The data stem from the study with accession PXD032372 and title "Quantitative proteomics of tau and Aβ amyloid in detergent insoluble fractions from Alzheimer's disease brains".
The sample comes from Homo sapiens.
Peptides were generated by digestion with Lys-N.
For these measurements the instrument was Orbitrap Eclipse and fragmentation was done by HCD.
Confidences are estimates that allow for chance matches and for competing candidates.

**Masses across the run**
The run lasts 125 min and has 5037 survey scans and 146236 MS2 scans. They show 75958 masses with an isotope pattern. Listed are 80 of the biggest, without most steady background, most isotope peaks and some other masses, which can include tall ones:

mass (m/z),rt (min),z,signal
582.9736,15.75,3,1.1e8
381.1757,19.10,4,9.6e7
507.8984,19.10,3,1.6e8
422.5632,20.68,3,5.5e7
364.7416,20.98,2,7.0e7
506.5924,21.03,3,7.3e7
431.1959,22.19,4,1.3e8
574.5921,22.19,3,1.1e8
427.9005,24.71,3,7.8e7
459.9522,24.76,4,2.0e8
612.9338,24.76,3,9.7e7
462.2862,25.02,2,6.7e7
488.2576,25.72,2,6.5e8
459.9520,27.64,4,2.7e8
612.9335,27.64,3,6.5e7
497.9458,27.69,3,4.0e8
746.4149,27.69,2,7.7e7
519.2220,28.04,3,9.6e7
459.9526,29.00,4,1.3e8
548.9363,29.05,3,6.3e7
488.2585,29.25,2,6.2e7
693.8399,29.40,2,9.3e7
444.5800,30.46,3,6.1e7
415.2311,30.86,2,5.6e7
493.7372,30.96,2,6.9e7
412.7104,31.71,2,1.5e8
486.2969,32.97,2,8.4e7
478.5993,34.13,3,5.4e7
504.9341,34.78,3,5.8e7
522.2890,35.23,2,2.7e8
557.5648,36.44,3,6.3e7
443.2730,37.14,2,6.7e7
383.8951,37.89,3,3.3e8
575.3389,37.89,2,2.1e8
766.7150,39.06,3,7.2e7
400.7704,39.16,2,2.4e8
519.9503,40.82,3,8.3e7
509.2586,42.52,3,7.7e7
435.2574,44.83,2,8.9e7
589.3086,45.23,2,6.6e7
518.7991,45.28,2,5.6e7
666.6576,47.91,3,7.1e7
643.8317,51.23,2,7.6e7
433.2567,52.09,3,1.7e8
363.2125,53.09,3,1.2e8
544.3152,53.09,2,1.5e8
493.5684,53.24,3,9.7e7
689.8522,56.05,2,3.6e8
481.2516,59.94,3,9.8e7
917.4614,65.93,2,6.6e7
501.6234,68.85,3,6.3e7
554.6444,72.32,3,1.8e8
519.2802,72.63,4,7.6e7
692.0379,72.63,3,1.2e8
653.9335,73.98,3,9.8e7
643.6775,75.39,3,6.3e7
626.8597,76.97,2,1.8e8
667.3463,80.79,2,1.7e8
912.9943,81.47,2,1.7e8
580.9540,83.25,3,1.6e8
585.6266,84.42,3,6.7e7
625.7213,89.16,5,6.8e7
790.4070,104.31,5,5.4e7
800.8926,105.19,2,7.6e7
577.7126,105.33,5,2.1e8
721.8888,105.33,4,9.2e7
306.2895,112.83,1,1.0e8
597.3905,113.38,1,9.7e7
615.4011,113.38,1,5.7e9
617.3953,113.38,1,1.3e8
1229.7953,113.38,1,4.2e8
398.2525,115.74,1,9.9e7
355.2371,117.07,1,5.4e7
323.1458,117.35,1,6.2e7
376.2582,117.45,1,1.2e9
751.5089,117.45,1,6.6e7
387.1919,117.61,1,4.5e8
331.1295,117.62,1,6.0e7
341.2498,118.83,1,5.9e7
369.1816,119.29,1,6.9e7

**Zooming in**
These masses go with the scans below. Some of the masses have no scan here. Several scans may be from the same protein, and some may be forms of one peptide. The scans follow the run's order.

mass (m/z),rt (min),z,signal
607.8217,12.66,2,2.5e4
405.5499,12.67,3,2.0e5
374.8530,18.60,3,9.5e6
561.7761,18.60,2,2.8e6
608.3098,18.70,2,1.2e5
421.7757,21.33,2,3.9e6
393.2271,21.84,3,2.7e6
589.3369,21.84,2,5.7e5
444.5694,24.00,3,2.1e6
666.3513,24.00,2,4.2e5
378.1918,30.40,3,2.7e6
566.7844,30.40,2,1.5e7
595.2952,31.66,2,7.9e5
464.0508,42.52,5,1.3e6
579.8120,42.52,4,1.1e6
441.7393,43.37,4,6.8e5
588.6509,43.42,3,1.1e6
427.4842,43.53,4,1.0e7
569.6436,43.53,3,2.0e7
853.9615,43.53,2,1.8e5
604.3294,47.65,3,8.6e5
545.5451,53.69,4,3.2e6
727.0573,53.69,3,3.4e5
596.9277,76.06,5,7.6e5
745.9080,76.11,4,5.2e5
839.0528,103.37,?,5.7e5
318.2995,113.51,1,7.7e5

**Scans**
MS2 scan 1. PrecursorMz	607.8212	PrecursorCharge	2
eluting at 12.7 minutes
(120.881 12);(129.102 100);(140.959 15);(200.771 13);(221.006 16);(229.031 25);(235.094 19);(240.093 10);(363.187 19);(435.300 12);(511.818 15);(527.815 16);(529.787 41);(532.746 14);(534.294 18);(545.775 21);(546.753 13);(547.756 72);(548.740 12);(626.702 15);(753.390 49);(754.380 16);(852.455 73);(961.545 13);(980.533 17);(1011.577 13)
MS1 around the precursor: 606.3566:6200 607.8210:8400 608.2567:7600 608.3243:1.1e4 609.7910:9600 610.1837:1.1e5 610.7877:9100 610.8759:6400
Peak assignments:
235.094,y2
363.187,y3
534.294,b11++
753.390,b8
852.455,b9
Best candidate: KPGGGQVEVKSE, probability 0.90
Source protein: Microtubule-associated protein tau (MAPT, P10636)

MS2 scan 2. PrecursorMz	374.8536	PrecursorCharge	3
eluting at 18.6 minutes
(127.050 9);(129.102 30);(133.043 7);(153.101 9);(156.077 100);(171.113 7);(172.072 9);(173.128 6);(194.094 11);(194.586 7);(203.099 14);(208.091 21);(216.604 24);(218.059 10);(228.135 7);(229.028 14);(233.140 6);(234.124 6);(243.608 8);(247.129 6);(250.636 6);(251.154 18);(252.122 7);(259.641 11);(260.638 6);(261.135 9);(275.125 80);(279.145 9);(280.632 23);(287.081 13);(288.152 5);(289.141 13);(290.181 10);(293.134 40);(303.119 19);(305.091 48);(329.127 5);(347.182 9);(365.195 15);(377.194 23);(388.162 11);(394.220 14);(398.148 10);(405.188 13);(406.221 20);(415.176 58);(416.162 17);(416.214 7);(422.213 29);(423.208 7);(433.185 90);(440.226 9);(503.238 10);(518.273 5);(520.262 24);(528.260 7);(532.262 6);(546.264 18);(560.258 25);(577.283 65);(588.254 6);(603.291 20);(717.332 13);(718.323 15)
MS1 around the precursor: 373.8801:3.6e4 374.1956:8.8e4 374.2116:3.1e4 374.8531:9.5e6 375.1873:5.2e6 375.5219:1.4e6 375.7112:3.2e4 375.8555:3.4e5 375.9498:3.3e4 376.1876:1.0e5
Peak assignments:
133.043,immonium C(cam)
156.077,y1
171.113,int(LG)
172.072,int(GN)
208.091,b4-H2O++
218.059,int(C(cam)G)
228.135,int(NI)
252.122,y4-NH3++
260.638,y4++
261.135,a2
275.125,y2-H2O
280.632,y5-NH3++
287.081,int(C(cam)GS-H2O)
289.141,y5++
293.134,y2
305.091,int(C(cam)GS)
329.127,b3-NH3
365.195,int(NIH)
405.188,a4
406.221,y3
415.176,b4-H2O
416.162,b4-NH3
422.213,int(GNIH)
433.185,b4
503.238,y4-NH3
518.273,a5
520.262,y4
528.260,b5-H2O
546.264,b5
560.258,y5-NH3
577.283,y5
603.291,b6
717.332,b7
Best candidate: KC(cam)GSLGNIHH, probability 0.99
Source protein: Microtubule-associated protein tau (MAPT, P10636)

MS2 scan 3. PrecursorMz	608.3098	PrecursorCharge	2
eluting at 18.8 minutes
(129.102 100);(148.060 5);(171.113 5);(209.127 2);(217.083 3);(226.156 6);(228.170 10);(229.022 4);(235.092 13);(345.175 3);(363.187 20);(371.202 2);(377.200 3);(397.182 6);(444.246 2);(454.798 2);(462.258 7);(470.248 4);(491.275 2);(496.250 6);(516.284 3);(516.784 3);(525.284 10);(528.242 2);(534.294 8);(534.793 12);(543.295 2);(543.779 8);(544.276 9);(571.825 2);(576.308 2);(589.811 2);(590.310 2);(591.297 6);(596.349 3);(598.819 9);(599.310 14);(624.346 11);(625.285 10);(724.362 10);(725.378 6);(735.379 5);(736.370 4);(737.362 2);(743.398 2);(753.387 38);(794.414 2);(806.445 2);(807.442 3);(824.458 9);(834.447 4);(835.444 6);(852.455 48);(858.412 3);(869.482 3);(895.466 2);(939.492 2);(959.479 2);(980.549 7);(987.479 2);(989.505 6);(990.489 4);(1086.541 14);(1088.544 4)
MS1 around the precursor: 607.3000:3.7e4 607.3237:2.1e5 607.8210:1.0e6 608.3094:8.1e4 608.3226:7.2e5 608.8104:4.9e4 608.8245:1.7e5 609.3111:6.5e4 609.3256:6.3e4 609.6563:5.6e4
Peak assignments:
148.060,y1
209.127,b2-NH3
217.083,y2-H2O
226.156,b2
228.170,int(VK)
235.092,y2
345.175,y3-H2O
363.187,y3
377.200,b8++
397.182,int(PGGGQ)
444.246,y4-H2O
462.258,y4
496.250,int(PGGGQV)
525.284,b6
534.294,b11++
534.793,b11++ 13C
543.779,y11++
544.276,y11++ 13C
591.297,y5
596.349,a7
598.819,precursor-H2O++
599.310,precursor-NH3++
624.346,b7
735.379,b8-H2O
736.370,b8-NH3
753.387,b8
824.458,a9
834.447,b9-H2O
835.444,b9-H2O 13C
852.455,b9
858.412,y8-NH3
980.549,b10
1086.541,y11
Best candidate: KPGGGQVEVKSE picked at isotope +1, probability 0.90
Source protein: Microtubule-associated protein tau (MAPT, P10636)

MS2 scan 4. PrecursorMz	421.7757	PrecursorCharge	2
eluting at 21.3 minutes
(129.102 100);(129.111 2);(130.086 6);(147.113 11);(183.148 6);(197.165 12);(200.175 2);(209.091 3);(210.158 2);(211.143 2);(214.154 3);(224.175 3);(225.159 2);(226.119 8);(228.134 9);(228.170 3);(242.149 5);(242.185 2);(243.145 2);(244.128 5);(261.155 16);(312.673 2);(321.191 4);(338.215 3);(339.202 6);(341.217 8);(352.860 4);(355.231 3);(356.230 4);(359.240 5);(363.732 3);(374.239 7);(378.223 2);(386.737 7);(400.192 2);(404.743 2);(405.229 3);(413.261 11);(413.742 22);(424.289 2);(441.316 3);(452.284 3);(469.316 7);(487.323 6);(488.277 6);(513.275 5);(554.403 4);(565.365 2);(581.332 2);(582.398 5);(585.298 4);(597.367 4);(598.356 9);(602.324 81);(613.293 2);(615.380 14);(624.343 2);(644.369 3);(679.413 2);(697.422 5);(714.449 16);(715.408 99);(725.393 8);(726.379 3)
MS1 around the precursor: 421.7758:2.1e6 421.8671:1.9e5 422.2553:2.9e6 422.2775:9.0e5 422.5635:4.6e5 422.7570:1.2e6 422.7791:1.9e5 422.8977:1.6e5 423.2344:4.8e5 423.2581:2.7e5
Peak assignments:
129.102,y1-H2O
130.086,y1-NH3
147.113,y1
200.175,a2
210.158,b2-H2O
211.143,b2-NH3
228.170,b2
243.145,y2-H2O
244.128,y2-NH3
261.155,y2
338.215,b3-H2O
339.202,b3-NH3
341.217,int(VQI)
355.231,int(QII)
356.230,b3
374.239,y3
413.261,precursor-NH3++
441.316,a4
452.284,b4-NH3
469.316,b4
487.323,y4
554.403,a5
565.365,b5-NH3
582.398,b5
598.356,y5-NH3
615.380,y5
679.413,b6-NH3
697.422,y6-NH3
714.449,y6
Best candidate: KVQIINK, probability 0.99
Source protein: Microtubule-associated protein tau (MAPT, P10636)

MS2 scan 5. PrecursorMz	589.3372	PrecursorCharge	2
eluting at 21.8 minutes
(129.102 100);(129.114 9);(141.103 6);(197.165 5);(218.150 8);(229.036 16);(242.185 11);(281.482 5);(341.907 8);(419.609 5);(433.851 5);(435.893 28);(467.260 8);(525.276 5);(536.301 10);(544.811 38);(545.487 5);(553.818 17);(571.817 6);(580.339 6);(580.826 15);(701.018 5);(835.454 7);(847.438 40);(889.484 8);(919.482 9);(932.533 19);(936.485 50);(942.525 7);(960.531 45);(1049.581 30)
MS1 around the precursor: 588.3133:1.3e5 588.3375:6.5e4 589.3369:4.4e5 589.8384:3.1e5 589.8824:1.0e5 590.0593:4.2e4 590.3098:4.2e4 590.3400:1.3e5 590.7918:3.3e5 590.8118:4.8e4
Peak assignments:
129.114,immonium R
218.150,y2
242.185,b2
536.301,b9-NH3++
544.811,b9++
580.339,precursor-H2O++
580.826,precursor-NH3++
835.454,y7
889.484,b7
932.533,a8
936.485,y8
942.525,b8-H2O
960.531,b8
1049.581,y9
Best candidate: KLTFRENAKA, probability 0.99
Source protein: Microtubule-associated protein tau (MAPT, P10636)

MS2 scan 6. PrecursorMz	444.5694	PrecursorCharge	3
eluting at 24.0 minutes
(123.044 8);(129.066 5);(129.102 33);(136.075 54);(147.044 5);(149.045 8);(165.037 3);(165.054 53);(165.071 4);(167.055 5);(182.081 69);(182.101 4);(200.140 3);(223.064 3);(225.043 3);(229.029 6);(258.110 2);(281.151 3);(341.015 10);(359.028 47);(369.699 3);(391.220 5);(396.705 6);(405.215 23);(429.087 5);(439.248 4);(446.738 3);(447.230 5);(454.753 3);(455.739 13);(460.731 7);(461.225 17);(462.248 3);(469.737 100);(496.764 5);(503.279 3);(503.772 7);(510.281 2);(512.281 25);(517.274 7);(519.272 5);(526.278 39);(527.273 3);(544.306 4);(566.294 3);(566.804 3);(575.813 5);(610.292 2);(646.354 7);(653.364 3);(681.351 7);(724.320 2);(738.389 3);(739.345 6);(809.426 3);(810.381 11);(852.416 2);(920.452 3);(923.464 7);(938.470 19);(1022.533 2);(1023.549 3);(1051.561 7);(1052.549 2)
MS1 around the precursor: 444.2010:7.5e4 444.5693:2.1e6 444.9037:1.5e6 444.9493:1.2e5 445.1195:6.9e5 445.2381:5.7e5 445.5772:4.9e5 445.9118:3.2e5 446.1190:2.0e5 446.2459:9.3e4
Peak assignments:
129.066,int(GA)
136.075,immonium Y
182.081,y1
200.140,b2
258.110,int(GAE)
281.151,y2
369.699,b7++
396.705,b8-NH3++
405.215,b8++
460.731,b9-H2O++
461.225,b9-NH3++
469.737,b9++
517.274,b10-H2O++
526.278,b10++
527.273,b5-NH3
544.306,b5
566.804,b11-H2O++
575.813,b11++
738.389,b7
809.426,b8
920.452,b9-H2O
938.470,b9
1051.561,b10
Best candidate: KAKTDHGAEIVY, probability 0.99
Source protein: Microtubule-associated protein tau (MAPT, P10636)

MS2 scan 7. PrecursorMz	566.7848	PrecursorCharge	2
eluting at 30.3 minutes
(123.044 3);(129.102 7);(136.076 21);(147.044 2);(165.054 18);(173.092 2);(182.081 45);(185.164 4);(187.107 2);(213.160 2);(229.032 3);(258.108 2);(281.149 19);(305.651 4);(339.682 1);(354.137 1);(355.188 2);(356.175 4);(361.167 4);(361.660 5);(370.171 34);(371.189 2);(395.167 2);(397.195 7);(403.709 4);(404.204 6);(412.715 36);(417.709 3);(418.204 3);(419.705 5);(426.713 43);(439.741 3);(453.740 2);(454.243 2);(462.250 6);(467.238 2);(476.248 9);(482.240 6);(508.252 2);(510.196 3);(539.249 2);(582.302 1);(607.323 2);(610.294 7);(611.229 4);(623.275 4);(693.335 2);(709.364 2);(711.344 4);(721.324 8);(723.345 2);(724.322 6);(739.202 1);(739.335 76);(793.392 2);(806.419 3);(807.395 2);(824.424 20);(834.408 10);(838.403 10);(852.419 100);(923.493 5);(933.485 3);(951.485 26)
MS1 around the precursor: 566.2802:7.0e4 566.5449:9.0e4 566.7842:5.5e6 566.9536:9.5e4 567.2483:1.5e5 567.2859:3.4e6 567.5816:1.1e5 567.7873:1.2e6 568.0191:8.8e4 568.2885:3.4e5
Compared with scan 6, the neutral mass is about 199.13 Da lighter. The peaks in common include that scan's y1 and y2. Shifted by that mass, divided by the ion's charge: that scan's b8 to 610.294 (b6 here), b8++ to 305.651 (b6++ here), b9 to 739.335 (b7 here), b9++ to 370.171 (b7++ here), b10 to 852.419 (b8 here).
Peak assignments:
136.076,immonium Y
182.081,y1
185.164,int(IV-CO)
213.160,int(IV)
258.108,int(GAE)
281.149,y2
305.651,b6++
361.167,b7-H2O++
361.660,b7-NH3++
370.171,b7++
371.189,int(GAEI)
395.167,int(HGAE)
417.709,b8-H2O++
418.204,b8-NH3++
426.713,b8++
454.243,a4
467.238,b9-H2O++
476.248,b9++
482.240,b4
582.302,a6
610.294,b6
711.344,a7
721.324,b7-H2O
739.335,b7
824.424,a8
834.408,b8-H2O
852.419,b8
923.493,a9
933.485,b9-H2O
951.485,b9
Best candidate: KTDHGAEIVY, probability 0.99
Source protein: Microtubule-associated protein tau (MAPT, P10636)

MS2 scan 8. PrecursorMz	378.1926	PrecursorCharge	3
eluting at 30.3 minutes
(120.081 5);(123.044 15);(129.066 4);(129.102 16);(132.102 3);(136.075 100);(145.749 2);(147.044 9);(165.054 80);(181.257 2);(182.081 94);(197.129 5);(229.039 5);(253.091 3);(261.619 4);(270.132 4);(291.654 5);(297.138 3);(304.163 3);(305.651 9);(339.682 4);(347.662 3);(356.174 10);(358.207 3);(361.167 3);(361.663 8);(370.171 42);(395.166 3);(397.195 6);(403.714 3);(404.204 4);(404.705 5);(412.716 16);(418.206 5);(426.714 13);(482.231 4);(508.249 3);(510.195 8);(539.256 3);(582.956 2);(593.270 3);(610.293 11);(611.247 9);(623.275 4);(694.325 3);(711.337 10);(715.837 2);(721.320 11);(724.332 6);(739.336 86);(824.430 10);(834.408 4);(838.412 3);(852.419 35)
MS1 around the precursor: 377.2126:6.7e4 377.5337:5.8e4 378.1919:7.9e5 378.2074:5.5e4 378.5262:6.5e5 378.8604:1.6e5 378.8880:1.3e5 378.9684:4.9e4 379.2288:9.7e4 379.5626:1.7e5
The same neutral mass as scan 7, in a different charge state and at about the same time. Recurring here: that scan's b4, b6, b6++, b7, b7++, b8, b8++ and y1.
Peak assignments:
129.066,int(GA)
136.075,immonium Y
182.081,y1
253.091,int(DH)
261.619,b5-NH3++
270.132,b5++
297.138,b6-NH3++
305.651,b6++
361.167,b7-H2O++
370.171,b7++
395.166,int(HGAE)
426.714,b8++
482.231,b4
539.256,b5
593.270,b6-NH3
610.293,b6
711.337,a7
721.320,b7-H2O
739.336,b7
824.430,a8
834.408,b8-H2O
852.419,b8
Best candidate: KTDHGAEIVY, probability 0.99
Source protein: Microtubule-associated protein tau (MAPT, P10636)

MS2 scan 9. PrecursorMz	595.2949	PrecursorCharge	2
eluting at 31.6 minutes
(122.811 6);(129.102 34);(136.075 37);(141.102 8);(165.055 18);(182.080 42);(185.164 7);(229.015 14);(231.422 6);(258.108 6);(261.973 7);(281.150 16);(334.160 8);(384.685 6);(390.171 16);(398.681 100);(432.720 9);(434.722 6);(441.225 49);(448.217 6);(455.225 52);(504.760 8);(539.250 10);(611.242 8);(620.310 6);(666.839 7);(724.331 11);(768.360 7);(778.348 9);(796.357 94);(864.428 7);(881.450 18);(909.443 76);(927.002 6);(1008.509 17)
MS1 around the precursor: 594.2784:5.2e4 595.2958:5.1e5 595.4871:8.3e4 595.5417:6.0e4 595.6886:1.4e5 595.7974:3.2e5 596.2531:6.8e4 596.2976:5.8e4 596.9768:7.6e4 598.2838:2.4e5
Peak assignments:
136.075,immonium Y
182.080,y1
258.108,int(GAE)
281.150,y2
334.160,b6++
390.171,b7-NH3++
398.681,b7++
455.225,b8++
504.760,b9++
539.250,b4
768.360,a7
778.348,b7-H2O
796.357,b7
881.450,a8
909.443,b8
1008.509,b9
Best candidate: KTDH(cam)GAEIVY, probability 0.45; KTD(cam)HGAEIVY, probability 0.20; something unlisted, probability 0.35
Source protein: Microtubule-associated protein tau (MAPT, P10636), if the peptide is right

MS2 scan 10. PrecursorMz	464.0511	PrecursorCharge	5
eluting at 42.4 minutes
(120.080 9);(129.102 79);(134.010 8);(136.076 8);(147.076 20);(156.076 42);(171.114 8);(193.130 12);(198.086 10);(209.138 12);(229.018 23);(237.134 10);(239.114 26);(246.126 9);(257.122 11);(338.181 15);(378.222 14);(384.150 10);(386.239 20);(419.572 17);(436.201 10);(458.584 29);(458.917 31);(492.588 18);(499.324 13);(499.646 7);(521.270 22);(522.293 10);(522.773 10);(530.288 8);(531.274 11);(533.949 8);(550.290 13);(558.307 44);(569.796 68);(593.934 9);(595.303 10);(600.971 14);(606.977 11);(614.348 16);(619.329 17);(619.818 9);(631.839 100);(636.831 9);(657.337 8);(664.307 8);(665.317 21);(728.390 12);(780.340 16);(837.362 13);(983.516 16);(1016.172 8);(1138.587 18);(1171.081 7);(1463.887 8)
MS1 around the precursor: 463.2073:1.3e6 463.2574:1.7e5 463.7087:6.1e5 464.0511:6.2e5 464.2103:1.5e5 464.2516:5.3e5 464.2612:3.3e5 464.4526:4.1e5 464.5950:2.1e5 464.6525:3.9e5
Peak assignments:
156.076,y1
239.114,y2-H2O
257.122,y2
338.181,int(THV)
378.222,y6++
384.150,int(PGGGN(deam))
386.239,b4
492.588,y14+++
499.324,b5
521.270,y10++
530.288,y15+++
569.796,y11++
614.348,b6
619.329,y12++
728.390,b7
1138.587,y11
Best candidate: KIGSLDNITHVPGGGN(deam)KKIETH, probability 0.90
Source protein: Microtubule-associated protein tau (MAPT, P10636)

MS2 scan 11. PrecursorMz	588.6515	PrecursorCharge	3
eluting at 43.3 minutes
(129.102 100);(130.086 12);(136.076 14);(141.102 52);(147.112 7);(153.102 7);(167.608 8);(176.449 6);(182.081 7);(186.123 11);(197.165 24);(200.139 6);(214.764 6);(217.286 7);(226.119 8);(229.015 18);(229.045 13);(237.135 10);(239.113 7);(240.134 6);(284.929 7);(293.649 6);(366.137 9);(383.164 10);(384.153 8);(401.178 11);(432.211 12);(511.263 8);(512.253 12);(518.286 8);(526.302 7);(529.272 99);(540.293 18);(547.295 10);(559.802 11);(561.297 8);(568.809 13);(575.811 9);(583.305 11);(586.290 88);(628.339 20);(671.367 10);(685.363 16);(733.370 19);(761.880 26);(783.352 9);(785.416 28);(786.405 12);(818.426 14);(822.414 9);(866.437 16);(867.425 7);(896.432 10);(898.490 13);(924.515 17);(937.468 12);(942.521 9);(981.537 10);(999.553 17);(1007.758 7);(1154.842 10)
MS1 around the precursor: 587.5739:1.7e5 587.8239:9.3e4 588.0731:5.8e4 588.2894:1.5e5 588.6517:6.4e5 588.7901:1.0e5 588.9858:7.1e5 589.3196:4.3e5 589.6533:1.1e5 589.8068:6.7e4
Peak assignments:
129.102,y1-H2O
130.086,y1-NH3
141.102,b3-H2O++
147.112,y1
383.164,int(PGGGN)
512.253,y6-NH3
529.272,y6
547.295,y11++
559.802,b10-H2O++
568.809,b10++
628.339,y7
671.367,b6
733.370,y14++
761.880,y15++
785.416,b7
818.426,y16++
866.437,y9
898.490,b8
981.537,b9-H2O
999.553,b9
Best candidate: KIGSLD(cam)NITHVPGGGNK, probability 0.70; something unlisted, probability 0.30
Source protein: Microtubule-associated protein tau (MAPT, P10636), if the peptide is right

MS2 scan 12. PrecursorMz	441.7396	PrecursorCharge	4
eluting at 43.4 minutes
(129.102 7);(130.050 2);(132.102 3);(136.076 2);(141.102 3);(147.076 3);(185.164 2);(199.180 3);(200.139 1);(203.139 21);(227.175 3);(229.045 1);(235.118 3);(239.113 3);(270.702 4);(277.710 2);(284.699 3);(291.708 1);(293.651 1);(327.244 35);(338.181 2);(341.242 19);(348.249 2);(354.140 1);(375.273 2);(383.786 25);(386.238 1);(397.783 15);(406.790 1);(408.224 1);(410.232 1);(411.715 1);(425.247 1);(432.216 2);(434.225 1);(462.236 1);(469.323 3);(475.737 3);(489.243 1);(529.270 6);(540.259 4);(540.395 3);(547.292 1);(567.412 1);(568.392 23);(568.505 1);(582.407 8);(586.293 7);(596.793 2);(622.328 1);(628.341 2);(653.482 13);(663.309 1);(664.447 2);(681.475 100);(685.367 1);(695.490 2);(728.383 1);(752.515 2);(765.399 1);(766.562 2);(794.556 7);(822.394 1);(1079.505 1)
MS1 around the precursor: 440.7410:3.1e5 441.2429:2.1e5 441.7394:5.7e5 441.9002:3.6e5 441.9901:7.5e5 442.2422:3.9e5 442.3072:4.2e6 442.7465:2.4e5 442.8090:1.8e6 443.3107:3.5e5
Peak assignments: no assignments
Best candidate: unidentified

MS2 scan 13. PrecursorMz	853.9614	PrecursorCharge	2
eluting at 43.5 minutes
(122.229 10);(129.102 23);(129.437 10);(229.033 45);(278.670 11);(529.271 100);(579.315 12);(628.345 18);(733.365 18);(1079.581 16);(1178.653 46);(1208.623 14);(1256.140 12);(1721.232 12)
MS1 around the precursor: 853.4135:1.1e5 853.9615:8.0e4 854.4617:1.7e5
Peak assignments:
129.102,y1-H2O
529.271,y6
628.345,y7
733.365,y15++
1079.581,b10
1178.653,b11
1208.623,y12
Best candidate: KIGSLDNITHVPGGGNK, probability 0.90
Source protein: Microtubule-associated protein tau (MAPT, P10636)

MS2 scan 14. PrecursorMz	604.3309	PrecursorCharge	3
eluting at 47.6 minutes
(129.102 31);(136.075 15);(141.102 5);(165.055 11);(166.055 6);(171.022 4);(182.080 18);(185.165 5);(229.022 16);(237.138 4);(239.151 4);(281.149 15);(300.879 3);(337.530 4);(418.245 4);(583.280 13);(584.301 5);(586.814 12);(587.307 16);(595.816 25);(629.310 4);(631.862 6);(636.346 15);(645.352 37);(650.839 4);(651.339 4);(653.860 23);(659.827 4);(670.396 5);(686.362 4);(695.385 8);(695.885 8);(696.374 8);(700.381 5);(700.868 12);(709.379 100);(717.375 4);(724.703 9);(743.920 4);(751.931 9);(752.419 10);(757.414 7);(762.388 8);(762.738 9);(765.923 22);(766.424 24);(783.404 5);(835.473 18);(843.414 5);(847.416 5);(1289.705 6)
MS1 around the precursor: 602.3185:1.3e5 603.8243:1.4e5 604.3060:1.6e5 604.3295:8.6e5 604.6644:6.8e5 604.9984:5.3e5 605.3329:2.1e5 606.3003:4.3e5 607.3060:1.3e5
Peak assignments:
136.075,immonium Y
182.080,y1
281.149,y2
418.245,b7++
586.814,b12-H2O++
587.307,b12-NH3++
595.816,b12++
636.346,b13-H2O++
645.352,b13++
700.381,b14-H2O++
700.868,b14-NH3++
709.379,b14++
757.414,b15-NH3++
765.923,b15++
766.424,b15++ 13C
835.473,b7
1289.705,b13
Best candidate: KDNIKHVPGGGSVQIVY, probability 0.90
Source protein: Microtubule-associated protein tau (MAPT, P10636)

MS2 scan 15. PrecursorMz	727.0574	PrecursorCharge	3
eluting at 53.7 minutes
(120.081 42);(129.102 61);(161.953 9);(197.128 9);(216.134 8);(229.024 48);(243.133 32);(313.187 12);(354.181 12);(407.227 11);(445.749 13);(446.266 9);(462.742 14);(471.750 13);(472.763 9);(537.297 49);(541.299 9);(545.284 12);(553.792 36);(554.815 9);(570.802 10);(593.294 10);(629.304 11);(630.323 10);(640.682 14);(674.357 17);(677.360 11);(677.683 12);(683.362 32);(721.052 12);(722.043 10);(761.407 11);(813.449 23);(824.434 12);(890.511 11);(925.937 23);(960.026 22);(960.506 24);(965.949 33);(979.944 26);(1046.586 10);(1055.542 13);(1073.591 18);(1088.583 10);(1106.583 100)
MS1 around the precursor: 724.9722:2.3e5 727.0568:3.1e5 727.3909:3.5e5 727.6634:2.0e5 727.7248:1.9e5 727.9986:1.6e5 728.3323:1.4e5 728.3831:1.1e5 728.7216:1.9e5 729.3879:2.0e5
Peak assignments:
243.133,y2-H2O
313.187,int(PSK)
445.749,b7++
446.266,y4
537.297,y10++
541.299,int(PSKLD)
545.284,b9-NH3++
553.792,b9++
721.052,precursor-H2O+++
761.407,y7
890.511,b7
960.026,b17++
960.506,y17-H2O++
1073.591,y10
1088.583,b9-H2O
1106.583,b9
Best candidate: KIRYESLTDPSKLDSGKEL, probability 0.90
Source protein: Heat shock protein HSP 90-alpha (HSP90AA1, P07900) (or a close relative)

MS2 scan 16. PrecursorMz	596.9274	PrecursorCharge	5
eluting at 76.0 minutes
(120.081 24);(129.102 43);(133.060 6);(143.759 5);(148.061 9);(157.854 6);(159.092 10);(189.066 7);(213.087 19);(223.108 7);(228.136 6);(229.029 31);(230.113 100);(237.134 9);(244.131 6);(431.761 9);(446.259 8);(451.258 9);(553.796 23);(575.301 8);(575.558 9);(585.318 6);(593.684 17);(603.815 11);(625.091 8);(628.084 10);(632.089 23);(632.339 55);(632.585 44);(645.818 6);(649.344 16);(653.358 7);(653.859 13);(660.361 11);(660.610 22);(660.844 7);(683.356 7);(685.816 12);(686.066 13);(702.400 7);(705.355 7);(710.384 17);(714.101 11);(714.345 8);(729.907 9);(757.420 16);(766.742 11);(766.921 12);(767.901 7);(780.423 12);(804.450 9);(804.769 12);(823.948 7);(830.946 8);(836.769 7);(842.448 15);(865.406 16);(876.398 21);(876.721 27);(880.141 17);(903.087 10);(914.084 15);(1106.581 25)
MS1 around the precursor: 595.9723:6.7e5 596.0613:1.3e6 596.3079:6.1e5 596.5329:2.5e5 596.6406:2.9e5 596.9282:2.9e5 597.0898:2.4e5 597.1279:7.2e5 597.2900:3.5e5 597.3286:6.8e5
Peak assignments:
133.060,y1
213.087,y2-NH3
230.113,y2
553.796,b9++
683.356,b18+++
757.420,b13-H2O++
766.742,b20+++
823.948,b14++
842.448,b22+++
880.141,b23+++
1106.581,b9
Best candidate: KIRYESLTDPSKLDSGKELHINLIPN, probability 0.90
Source protein: Heat shock protein HSP 90-alpha (HSP90AA1, P07900)

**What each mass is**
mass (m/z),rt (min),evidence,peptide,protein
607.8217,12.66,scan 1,KPGGGQVEVKSE,MAPT
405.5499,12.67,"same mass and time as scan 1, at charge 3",KPGGGQVEVKSE,MAPT
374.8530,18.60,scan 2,KC(cam)GSLGNIHH,MAPT
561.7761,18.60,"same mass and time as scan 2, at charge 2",KC(cam)GSLGNIHH,MAPT
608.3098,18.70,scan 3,KPGGGQVEVKSE picked at isotope +1,MAPT
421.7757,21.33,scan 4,KVQIINK,MAPT
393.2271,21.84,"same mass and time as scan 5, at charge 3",KLTFRENAKA,MAPT
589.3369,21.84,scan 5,KLTFRENAKA,MAPT
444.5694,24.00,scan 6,KAKTDHGAEIVY,MAPT
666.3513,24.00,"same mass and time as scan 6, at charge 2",KAKTDHGAEIVY,MAPT
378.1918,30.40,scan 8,KTDHGAEIVY,MAPT
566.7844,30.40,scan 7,KTDHGAEIVY,MAPT
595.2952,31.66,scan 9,KTDH(cam)GAEIVY (only a guess),"MAPT, if the peptide is right"
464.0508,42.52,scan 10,KIGSLDNITHVPGGGN(deam)KKIETH,MAPT
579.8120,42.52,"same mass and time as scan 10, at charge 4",KIGSLDNITHVPGGGN(deam)KKIETH,MAPT
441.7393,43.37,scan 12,unknown,-
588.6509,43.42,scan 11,KIGSLD(cam)NITHVPGGGNK (uncertain),"MAPT, if the peptide is right"
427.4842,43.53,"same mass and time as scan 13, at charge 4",KIGSLDNITHVPGGGNK,MAPT
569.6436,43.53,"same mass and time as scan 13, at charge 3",KIGSLDNITHVPGGGNK,MAPT
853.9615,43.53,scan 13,KIGSLDNITHVPGGGNK,MAPT
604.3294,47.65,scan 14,KDNIKHVPGGGSVQIVY,MAPT
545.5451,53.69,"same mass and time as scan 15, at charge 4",KIRYESLTDPSKLDSGKEL,HSP90AA1 (or a close relative)
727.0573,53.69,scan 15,KIRYESLTDPSKLDSGKEL,HSP90AA1 (or a close relative)
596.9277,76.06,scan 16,KIRYESLTDPSKLDSGKELHINLIPN,HSP90AA1
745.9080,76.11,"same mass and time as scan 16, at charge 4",KIRYESLTDPSKLDSGKELHINLIPN,HSP90AA1
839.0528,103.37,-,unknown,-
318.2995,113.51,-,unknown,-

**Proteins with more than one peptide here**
- Scans 1, 2, 3, 4, 5, 6, 7, 8, 10, 13 and 14: 9 peptides of Microtubule-associated protein tau (MAPT, P10636). These scans cover residues 591-597, 611-627, 638-659 and 670-711 of its 758 residues. Scans 9 and 11 may belong here too.
- Scans 15 and 16: 2 peptides of Heat shock protein HSP 90-alpha (HSP90AA1, P07900). These scans cover residues 58-83 of its 732 residues. 1 of the peptides could also come from a close relative.